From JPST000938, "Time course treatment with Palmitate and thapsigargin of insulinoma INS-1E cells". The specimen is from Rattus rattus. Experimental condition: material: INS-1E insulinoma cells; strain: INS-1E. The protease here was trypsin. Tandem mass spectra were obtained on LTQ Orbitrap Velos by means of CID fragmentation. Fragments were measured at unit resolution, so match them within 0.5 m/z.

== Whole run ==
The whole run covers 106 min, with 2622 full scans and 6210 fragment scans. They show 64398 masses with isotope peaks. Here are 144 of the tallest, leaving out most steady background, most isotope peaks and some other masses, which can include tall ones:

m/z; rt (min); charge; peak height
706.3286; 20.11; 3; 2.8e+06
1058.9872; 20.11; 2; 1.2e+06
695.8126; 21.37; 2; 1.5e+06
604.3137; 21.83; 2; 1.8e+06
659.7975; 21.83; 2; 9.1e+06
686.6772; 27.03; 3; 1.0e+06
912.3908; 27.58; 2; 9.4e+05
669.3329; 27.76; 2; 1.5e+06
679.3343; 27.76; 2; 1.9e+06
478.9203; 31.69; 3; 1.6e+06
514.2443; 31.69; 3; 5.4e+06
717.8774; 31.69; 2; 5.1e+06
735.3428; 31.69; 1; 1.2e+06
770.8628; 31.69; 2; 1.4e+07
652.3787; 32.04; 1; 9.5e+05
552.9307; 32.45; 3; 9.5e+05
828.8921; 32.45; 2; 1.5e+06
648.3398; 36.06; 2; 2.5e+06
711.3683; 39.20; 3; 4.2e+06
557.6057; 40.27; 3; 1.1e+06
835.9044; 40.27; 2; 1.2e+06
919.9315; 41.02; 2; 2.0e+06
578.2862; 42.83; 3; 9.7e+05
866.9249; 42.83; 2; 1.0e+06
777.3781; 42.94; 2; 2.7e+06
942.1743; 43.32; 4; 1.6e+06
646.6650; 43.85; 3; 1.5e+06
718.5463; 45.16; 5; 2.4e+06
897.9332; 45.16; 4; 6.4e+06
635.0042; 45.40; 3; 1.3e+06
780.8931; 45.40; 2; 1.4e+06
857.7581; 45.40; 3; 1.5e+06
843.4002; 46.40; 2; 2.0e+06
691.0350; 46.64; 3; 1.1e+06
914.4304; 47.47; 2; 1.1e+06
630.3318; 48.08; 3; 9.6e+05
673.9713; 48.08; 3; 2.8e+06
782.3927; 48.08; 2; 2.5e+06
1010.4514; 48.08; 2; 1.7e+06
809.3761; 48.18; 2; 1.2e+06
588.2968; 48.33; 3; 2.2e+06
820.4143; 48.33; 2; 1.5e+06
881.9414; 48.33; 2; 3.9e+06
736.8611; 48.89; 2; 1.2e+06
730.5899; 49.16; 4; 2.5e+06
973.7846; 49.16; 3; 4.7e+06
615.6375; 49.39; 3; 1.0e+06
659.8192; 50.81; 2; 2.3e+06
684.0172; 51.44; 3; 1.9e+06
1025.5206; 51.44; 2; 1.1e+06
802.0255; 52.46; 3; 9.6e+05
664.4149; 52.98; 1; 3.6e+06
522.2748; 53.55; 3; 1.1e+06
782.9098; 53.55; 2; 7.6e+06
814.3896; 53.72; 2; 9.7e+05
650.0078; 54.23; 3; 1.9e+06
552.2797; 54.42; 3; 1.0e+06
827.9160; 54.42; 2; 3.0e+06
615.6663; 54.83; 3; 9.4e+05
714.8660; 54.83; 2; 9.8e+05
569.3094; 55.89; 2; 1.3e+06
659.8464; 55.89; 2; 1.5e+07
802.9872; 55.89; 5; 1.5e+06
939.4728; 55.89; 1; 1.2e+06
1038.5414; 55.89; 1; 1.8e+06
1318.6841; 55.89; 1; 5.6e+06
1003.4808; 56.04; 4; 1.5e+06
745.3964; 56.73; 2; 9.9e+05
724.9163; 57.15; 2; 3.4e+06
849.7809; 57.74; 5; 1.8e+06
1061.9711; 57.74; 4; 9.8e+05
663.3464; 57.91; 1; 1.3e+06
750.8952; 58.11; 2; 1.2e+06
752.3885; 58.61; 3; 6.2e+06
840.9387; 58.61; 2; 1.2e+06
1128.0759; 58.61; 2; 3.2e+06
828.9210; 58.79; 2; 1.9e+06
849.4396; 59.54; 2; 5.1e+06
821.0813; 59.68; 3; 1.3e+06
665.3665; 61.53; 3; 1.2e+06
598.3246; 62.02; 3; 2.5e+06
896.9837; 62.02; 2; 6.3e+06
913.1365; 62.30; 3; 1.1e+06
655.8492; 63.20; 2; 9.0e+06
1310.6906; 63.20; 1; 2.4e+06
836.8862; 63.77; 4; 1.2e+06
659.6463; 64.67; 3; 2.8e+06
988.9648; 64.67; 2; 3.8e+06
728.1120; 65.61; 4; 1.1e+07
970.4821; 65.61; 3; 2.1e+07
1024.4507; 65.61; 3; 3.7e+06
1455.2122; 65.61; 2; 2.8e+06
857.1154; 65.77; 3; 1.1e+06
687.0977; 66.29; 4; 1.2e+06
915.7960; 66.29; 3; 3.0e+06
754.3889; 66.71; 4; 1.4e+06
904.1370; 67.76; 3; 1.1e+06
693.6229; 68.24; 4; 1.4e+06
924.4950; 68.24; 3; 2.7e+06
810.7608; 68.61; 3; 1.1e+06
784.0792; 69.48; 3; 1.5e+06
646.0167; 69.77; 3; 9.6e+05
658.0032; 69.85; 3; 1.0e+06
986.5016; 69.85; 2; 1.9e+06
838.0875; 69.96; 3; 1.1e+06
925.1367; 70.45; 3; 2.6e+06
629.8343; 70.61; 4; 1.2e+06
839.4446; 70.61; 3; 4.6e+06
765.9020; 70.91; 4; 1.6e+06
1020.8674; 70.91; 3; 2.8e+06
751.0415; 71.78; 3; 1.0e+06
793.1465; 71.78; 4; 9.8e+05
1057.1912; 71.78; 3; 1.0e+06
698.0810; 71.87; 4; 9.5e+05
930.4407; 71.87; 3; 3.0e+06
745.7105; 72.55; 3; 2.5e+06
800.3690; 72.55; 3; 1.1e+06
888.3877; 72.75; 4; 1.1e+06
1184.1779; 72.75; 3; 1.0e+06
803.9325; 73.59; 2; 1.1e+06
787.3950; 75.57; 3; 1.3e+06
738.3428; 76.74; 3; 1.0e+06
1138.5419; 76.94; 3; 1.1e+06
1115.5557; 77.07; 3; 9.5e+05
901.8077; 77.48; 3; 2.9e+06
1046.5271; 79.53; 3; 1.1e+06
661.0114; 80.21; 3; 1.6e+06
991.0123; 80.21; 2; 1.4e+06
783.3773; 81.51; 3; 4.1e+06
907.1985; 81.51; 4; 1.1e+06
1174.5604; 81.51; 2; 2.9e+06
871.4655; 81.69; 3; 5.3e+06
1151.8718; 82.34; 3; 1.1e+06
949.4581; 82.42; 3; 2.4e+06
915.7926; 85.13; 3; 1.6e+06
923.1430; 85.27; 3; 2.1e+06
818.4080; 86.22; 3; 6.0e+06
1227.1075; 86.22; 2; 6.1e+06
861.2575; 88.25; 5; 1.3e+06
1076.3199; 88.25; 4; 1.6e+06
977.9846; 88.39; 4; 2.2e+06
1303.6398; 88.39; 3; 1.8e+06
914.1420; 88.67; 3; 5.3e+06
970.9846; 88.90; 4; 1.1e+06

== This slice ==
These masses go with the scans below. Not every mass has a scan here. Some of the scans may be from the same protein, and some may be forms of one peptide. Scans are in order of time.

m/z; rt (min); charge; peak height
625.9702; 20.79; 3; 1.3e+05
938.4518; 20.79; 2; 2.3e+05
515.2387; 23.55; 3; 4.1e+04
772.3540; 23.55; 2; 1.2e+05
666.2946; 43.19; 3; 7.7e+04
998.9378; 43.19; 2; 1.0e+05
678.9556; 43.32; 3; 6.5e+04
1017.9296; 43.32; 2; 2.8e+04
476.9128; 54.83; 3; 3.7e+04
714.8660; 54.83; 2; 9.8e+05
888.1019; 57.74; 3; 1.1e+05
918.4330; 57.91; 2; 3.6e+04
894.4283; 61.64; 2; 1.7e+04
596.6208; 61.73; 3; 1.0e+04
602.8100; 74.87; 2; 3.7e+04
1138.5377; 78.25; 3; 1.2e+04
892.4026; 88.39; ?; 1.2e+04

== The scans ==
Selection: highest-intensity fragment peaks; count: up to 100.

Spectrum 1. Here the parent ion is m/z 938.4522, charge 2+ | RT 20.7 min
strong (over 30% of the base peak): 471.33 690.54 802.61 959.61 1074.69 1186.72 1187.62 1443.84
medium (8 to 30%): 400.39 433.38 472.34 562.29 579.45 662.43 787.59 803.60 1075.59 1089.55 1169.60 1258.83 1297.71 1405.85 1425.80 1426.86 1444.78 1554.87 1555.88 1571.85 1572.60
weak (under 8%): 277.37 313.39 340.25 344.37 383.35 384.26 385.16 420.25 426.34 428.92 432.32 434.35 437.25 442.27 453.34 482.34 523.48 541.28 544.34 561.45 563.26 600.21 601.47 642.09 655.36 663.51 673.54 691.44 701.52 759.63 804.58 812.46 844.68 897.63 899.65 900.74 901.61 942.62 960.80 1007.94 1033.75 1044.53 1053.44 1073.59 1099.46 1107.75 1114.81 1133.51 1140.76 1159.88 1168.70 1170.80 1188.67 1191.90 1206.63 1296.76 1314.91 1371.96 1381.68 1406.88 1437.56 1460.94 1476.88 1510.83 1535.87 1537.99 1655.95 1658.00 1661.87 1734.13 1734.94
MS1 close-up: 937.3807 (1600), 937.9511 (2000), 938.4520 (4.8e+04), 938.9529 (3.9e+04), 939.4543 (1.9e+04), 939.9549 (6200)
Suggested sequence: (+304.21)-QEQPGDDTTEAPQR
Probability: 99%
Assignments: 1186.72: y(11) | 802.61: y(7) | 1074.69: b(7) | 471.33: y(4) | 690.54: b(3) | 1187.62: y(11)+i | 959.61: b(6) | 1443.84: y(13) | 1297.71: y(12)-NH3 | 433.38: b(1) | 562.29: b(2) | 662.43: a(3) | 787.59: b(4) | 1444.78: y(13)+i | 1169.60: y(11)-NH3 | 803.60: y(7)+i | 1555.88: b(12)-H2O | 472.34: y(4)+i | 1425.80: y(13)-H2O | 1075.59: b(7)+i | 1405.85: b(10) | 1258.83: b(9)-H2O | 400.39: y(3) | 1089.55: y(10) | 1426.86: y(13)-H2O+i | 691.44: b(3)+i | 844.68: b(5) | 1406.88: b(10)+i | 1296.76: y(12)-H2O | 563.26: b(2)+i | 759.63: a(4) | 960.80: b(6)+i | 434.35: b(1)+i | 1168.70: y(11)-H2O | 942.62: b(6)-NH3 | 1170.80: y(11)-NH3+i | 899.65: y(8)-H2O | 1476.88: b(11) | 673.54: b(3)-NH3 | 701.52: y(6) | 453.34: y(4)-H2O | 383.35: y(3)-NH3

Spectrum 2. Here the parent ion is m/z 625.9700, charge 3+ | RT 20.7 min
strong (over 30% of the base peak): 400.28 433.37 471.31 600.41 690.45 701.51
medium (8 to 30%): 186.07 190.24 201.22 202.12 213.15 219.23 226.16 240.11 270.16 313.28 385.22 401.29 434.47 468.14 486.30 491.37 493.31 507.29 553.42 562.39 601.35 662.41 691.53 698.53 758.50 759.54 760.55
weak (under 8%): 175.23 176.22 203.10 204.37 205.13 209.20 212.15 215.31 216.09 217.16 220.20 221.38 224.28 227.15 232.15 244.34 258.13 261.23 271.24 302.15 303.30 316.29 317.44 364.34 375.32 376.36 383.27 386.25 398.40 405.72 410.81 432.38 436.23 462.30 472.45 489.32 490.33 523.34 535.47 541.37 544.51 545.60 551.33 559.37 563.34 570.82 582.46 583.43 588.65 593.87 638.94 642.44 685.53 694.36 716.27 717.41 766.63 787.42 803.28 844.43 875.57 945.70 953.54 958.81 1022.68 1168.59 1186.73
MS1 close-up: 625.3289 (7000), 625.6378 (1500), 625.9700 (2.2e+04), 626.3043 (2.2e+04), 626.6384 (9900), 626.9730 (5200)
Same neutral mass as scan 1, in a different charge state and at about the same time. Recurring here: scan 1's b(1), b(2), b(3), b(5), y(3), y(4), y(6) and y(11).
Suggested sequence: (+304.21)-QEQPGDDTTEAPQR
Probability: 99%
Assignments: 690.45: b(3) | 400.28: y(3) | 471.31: y(4) | 701.51: y(6) | 433.37: b(1) | 600.41: y(5) | 691.53: b(3)+i | 562.39: b(2) | 401.29: y(3)+i | 434.47: b(1)+i | 601.35: y(5)+i | 662.41: a(3) | 844.43: b(5) | 472.45: y(4)+i | 593.87: y(11)^2 | 303.30: y(2) | 175.23: y(1) | 383.27: y(3)-NH3 | 1186.73: y(11)

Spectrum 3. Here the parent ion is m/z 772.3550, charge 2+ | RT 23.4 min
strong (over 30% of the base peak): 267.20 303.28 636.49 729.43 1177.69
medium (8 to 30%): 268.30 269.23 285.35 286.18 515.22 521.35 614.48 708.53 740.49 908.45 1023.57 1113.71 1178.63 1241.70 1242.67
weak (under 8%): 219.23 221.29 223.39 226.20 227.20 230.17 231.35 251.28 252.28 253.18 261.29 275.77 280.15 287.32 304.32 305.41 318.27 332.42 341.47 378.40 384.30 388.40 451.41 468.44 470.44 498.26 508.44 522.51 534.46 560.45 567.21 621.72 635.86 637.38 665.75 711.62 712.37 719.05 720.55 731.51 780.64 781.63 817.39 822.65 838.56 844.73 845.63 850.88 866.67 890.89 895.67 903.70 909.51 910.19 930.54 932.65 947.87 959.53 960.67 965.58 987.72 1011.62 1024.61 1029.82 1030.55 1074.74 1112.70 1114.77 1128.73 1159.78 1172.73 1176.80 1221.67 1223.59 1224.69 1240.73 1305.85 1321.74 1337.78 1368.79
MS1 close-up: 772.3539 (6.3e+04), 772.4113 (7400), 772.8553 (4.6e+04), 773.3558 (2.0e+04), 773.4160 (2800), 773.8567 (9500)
Suggested sequence: (+304.21)-TDDM(+15.99)M(+15.99)VPDQR
Probability: 98%
Assignments: 303.28: y(2) | 636.49: b(3) | 614.48: y(5) | 521.35: b(2) | 286.18: y(2)-NH3 | 515.22: y(4) | 285.35: y(2)-H2O | 1241.70: b(8) | 1242.67: b(8)+i | 1023.57: y(8) | 908.45: y(7) | 637.38: b(3)+i | 1011.62: b(6)-H2O | 522.51: b(2)+i | 498.26: y(4)-NH3 | 909.51: y(7)+i | 1223.59: b(8)-H2O | 1024.61: y(8)+i | 378.40: a(1) | 930.54: b(5)

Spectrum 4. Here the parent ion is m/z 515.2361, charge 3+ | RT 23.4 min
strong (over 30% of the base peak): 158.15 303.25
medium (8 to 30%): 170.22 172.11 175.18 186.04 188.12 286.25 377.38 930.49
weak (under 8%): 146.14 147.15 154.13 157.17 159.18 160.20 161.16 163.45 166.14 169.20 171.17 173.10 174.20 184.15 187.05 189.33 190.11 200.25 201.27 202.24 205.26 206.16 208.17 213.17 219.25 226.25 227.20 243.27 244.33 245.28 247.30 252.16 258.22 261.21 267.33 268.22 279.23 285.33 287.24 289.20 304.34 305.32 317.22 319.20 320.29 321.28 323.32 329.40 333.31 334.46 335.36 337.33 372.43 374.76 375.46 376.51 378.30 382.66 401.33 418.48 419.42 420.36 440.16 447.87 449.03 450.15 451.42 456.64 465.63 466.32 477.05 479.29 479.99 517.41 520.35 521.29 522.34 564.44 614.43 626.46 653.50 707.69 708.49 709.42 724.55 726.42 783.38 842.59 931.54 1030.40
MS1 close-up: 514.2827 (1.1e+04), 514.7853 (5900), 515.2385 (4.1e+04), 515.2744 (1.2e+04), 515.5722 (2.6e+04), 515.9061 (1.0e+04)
Same neutral mass as scan 3, at another charge and at about the same time. Shared peaks include that scan's b(2), b(5), y(2) and y(5).
Suggested sequence: (+304.21)-TDDM(+15.99)M(+15.99)VPDQR
Probability: 90%
Assignments: 303.25: y(2) | 158.15: y(1)-NH3 | 175.18: y(1) | 286.25: y(2)-NH3 | 930.49: b(5) | 783.38: b(4) | 931.54: b(5)+i | 614.43: y(5) | 521.29: b(2)

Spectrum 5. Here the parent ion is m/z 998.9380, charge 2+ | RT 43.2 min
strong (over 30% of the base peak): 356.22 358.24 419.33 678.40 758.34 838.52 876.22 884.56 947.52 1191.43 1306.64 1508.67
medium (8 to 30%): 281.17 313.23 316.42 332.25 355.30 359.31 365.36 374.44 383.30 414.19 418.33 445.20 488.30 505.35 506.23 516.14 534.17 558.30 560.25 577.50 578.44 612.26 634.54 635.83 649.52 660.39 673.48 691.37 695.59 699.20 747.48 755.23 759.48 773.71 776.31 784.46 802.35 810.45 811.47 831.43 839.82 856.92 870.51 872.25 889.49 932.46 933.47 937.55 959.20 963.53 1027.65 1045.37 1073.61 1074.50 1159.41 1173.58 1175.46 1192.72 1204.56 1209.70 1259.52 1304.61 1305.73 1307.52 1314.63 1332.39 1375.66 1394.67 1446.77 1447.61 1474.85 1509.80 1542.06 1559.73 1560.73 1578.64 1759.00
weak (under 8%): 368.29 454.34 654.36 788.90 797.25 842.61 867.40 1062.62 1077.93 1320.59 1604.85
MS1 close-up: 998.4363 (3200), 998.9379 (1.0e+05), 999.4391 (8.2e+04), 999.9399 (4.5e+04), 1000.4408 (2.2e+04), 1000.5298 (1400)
Suggested sequence: (+304.21)-NSATC(+57.02)HSEDSDLEID
Probability: 99%
Assignments: 358.24: y(3)-H2O | 1306.64: b(9) | 876.22: b(13)^2 | 419.33: b(1) | 838.52: b(5) | 1508.67: b(11) | 678.40: b(4) | 1191.43: b(8) | 947.52: a(6) | 560.25: b(3)-NH3 | 660.39: b(4)-H2O | 1307.52: b(9)+i | 506.23: b(2) | 577.50: b(3) | 1375.66: b(10)-H2O | 1578.64: y(14) | 359.31: y(3)-H2O+i | 488.30: b(2)-H2O | 1173.58: b(8)-H2O | 1159.41: y(10) | 810.45: a(5) | 1509.80: b(11)+i | 578.44: b(3)+i | 691.37: y(6) | 1062.62: b(7) | 1604.85: b(12)-NH3

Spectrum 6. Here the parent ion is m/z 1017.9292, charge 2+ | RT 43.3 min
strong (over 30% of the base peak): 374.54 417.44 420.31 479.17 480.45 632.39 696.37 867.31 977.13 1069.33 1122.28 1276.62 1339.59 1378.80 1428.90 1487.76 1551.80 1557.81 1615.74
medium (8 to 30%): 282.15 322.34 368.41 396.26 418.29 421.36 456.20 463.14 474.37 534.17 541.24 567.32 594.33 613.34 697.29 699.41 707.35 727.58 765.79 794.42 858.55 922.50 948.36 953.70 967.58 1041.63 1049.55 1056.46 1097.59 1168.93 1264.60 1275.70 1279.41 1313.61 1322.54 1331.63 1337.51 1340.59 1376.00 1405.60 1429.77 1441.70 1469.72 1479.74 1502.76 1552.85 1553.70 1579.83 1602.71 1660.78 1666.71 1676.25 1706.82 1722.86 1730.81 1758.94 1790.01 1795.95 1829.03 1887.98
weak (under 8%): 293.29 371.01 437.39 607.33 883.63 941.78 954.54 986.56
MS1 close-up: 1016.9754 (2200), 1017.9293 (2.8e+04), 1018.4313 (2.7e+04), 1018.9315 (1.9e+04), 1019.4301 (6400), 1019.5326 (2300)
Suggested sequence: (+304.21)-DM(+15.99)EPEM(+15.99)VC(+57.02)IDSC(+57.02)GR
Probability: 99%
Assignments: 479.17: y(4) | 1339.59: y(11) | 1615.74: y(13) | 867.31: y(7) | 696.37: b(3) | 420.31: b(1) | 1069.33: b(6) | 707.35: y(6) | 1340.59: y(11)+i | 567.32: b(2) | 948.36: y(8)-H2O | 1322.54: y(11)-NH3 | 922.50: b(5) | 1041.63: a(6) | 594.33: y(5) | 1441.70: b(9)

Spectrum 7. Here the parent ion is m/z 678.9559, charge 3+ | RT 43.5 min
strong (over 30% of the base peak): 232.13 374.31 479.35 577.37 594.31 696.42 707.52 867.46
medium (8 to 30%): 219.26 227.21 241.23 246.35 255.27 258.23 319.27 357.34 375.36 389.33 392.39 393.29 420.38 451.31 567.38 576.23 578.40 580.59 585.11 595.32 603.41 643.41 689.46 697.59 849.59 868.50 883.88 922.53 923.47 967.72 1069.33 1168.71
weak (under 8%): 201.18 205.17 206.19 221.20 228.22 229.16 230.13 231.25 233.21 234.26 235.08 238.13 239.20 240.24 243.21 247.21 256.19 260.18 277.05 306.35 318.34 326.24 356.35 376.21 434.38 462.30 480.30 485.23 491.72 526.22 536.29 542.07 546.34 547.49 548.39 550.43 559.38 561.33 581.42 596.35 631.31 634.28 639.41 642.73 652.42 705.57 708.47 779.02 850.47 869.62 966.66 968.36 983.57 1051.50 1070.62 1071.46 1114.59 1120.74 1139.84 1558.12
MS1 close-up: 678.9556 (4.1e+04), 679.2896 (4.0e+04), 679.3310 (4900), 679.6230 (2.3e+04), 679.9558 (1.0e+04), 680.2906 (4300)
The same neutral mass as scan 6, in a different charge state and at about the same time. Recurring here: scan 6's b(1), b(2), b(3), b(5), y(4), y(5), y(6) and y(7).
Suggested sequence: (+304.21)-DM(+15.99)EPEM(+15.99)VC(+57.02)IDSC(+57.02)GR
Probability: 99%
Assignments: 594.31: y(5) | 696.42: b(3) | 707.52: y(6) | 479.35: y(4) | 232.13: y(2) | 374.31: y(3)-H2O | 867.46: y(7) | 577.37: y(5)-NH3 | 922.53: b(5) | 595.32: y(5)+i | 868.50: y(7)+i | 1168.71: b(7) | 392.39: a(1) or y(3) | 585.11: b(7)^2 | 578.40: y(5)-NH3+i | 923.47: b(5)+i | 567.38: b(2) | 697.59: b(3)+i | 689.46: y(6)-H2O | 375.36: y(3)-H2O+i | 420.38: b(1) | 240.24: y(4)^2 | 708.47: y(6)+i | 480.30: y(4)+i | 462.30: y(4)-NH3 | 779.02: b(10)^2 | 1051.50: b(6)-H2O | 434.38: y(7)^2 | 966.66: y(8)

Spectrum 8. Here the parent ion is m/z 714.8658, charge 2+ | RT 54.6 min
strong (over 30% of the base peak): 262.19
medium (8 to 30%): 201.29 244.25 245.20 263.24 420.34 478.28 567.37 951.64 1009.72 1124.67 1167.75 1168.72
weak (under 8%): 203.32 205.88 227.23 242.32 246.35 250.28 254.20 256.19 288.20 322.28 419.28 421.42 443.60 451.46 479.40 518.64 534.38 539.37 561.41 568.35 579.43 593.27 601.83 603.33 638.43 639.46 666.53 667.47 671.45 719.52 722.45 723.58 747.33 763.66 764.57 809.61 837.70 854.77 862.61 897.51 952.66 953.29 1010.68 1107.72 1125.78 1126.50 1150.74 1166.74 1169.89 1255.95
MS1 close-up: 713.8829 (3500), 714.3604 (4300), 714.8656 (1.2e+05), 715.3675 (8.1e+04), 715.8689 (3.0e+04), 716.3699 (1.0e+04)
Suggested sequence: (+304.21)-DFVGLDTDSR
Probability: 99%
Assignments: 262.19: y(2) | 420.34: b(1) | 245.20: y(2)-NH3 | 951.64: b(6) | 1167.75: b(8) | 567.37: b(2) | 1009.72: y(9) | 478.28: y(4) | 244.25: y(2)-H2O | 1010.68: y(9)+i | 666.53: b(3) | 763.66: y(7) | 862.61: y(8) | 421.42: b(1)+i | 539.37: a(2) | 764.57: y(7)+i | 952.66: b(6)+i | 667.47: b(3)+i | 638.43: a(3) | 479.40: y(4)+i | 568.35: b(2)+i

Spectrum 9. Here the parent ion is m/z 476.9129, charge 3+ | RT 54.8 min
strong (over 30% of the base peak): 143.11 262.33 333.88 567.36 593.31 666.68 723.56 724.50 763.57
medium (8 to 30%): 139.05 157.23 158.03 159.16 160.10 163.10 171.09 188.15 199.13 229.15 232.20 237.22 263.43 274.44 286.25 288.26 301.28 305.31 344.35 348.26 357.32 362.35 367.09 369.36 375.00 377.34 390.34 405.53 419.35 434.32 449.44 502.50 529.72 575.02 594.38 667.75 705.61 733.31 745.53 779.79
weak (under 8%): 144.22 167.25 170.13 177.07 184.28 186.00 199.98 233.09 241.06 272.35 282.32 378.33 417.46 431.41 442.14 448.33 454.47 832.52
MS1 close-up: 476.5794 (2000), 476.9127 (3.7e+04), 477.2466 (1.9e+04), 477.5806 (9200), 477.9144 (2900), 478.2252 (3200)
The same neutral mass as scan 8, in a different charge state and at about the same time. The peaks in common include that scan's b(2), b(3), y(2) and y(7).
Suggested sequence: (+304.21)-DFVGLDTDSR
Probability: 95%
Assignments: 567.36: b(2) | 723.56: b(4) | 262.33: y(2) | 593.31: y(5) | 666.68: b(3) | 763.57: y(7) | 724.50: b(4)+i | 333.88: b(3)^2 | 705.61: b(4)-H2O | 157.23: y(1)-H2O | 667.75: b(3)+i | 377.34: y(3)

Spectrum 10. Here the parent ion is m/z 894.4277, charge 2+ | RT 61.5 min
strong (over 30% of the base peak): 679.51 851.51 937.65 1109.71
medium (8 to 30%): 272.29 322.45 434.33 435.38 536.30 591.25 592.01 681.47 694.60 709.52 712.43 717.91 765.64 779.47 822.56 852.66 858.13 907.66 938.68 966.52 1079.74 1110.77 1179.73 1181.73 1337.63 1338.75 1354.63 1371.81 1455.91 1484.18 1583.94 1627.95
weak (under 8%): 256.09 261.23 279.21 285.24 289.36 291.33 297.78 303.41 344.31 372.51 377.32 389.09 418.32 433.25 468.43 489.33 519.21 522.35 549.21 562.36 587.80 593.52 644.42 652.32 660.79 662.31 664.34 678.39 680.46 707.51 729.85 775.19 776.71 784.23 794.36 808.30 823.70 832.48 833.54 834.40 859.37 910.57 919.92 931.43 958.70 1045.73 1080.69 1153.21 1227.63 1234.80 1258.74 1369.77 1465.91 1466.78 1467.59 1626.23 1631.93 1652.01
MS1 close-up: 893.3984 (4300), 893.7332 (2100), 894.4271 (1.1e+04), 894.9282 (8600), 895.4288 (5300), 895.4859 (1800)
Suggested sequence: (+304.21)-EQFLDGDAW(+31.99)TNR
Probability: 85%
Assignments: 851.51: y(7) | 679.51: y(5) | 937.65: b(5) | 1109.71: b(7) | 966.52: y(8) | 709.52: b(3) | 1337.63: y(11)-NH3 | 822.56: b(4) | 434.33: b(1) | 1079.74: y(9) | 1110.77: b(7)+i | 681.47: a(3) | 272.29: y(2)-NH3 | 1338.75: y(11)-NH3+i | 938.68: b(5)+i | 852.66: y(7)+i | 1354.63: y(11) | 680.46: y(5)+i | 289.36: y(2) | 834.40: y(7)-NH3 | 562.36: b(2) | 1080.69: y(9)+i | 823.70: b(4)+i

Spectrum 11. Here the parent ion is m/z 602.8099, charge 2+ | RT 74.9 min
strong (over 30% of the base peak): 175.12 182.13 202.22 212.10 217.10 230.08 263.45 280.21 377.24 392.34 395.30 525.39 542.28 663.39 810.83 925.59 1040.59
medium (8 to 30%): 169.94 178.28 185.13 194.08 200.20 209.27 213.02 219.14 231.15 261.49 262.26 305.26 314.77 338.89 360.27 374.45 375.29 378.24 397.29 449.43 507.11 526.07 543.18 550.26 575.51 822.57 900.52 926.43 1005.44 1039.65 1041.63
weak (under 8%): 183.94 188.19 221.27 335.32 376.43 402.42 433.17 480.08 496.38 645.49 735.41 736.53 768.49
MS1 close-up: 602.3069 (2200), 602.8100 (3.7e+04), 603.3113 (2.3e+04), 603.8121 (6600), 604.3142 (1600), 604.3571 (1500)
Suggested sequence: (+304.21)-SGTIFDNF
Probability: 99%
Assignments: 663.39: b(4) | 542.28: y(4) | 377.24: y(3)-H2O | 392.34: b(1) | 280.21: y(2) | 925.59: b(6) | 395.30: y(3) | 1039.65: b(7) | 550.26: b(3) | 926.43: b(6)+i | 262.26: y(2)-H2O | 543.18: y(4)+i | 449.43: b(2) | 645.49: b(4)-H2O

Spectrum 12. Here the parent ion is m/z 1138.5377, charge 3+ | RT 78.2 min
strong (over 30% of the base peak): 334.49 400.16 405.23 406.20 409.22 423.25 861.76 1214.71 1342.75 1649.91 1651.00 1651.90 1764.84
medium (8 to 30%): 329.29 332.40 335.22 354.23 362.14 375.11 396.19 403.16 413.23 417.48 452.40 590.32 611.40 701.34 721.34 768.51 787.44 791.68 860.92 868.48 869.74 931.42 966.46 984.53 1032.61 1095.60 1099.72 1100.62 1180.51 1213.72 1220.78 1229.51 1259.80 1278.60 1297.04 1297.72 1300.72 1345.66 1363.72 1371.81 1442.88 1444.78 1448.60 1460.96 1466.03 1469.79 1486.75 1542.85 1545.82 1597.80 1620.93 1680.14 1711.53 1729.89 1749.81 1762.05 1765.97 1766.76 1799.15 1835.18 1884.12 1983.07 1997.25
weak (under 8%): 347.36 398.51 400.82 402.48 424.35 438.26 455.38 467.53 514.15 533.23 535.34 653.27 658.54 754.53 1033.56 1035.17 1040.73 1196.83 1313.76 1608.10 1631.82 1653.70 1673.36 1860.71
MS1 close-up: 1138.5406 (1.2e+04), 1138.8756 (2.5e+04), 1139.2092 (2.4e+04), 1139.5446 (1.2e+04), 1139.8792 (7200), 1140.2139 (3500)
Suggested sequence: (+304.21)-FW(+31.99)EVISDEHGIDPSGNYVGDSDLQLER
Probability: 35%
Assignments: 1342.75: b(8) | 1764.84: y(16) or b(12) | 1649.91: y(15) or b(11) | 1032.61: y(9) | 1363.72: y(25)-H2O^2 | 1213.72: b(7) | 417.48: y(3) | 452.40: b(1) | 658.54: y(5) | 1033.56: y(9)+i

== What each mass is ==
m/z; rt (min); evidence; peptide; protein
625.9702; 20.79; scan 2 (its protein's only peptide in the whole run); (+304.21)-QEQPGDDTTEAPQR; Os9 (rests on one peptide)
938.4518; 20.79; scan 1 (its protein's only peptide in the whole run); (+304.21)-QEQPGDDTTEAPQR; Os9 (rests on one peptide)
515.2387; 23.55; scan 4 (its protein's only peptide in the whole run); (+304.21)-TDDM(+15.99)M(+15.99)VPDQR; Arid1b (rests on one peptide)
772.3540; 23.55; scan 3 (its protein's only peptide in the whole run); (+304.21)-TDDM(+15.99)M(+15.99)VPDQR; Arid1b (rests on one peptide)
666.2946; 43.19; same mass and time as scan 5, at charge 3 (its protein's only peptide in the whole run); (+304.21)-NSATC(+57.02)HSEDSDLEID; Pdcl (rests on one peptide)
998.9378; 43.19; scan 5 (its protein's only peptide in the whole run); (+304.21)-NSATC(+57.02)HSEDSDLEID; Pdcl (rests on one peptide)
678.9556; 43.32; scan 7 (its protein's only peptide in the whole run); (+304.21)-DM(+15.99)EPEM(+15.99)VC(+57.02)IDSC(+57.02)GR; Exosc3 (rests on one peptide)
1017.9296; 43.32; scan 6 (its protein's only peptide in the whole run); (+304.21)-DM(+15.99)EPEM(+15.99)VC(+57.02)IDSC(+57.02)GR; Exosc3 (rests on one peptide)
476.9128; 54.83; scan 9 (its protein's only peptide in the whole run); (+304.21)-DFVGLDTDSR; Trappc9 (rests on one peptide)
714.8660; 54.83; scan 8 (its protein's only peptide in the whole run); (+304.21)-DFVGLDTDSR; Trappc9 (rests on one peptide)
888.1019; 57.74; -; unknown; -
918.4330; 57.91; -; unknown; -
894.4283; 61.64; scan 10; (+304.21)-EQFLDGDAW(+31.99)TNR; Calr
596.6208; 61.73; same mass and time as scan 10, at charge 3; (+304.21)-EQFLDGDAW(+31.99)TNR; Calr
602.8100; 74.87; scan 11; (+304.21)-SGTIFDNF; Calr
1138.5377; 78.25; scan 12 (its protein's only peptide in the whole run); (+304.21)-FW(+31.99)EVISDEHGIDPSGNYVGDSDLQLER (only a guess); Tubb3, if the peptide is right (rests on one peptide)
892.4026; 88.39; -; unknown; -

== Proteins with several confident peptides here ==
- Scans 10 and 11: 2 peptides of Calreticulin (Calr, P18418, Rattus norvegicus). These scans cover residues 25-36 and 323-330 of its 416 residues.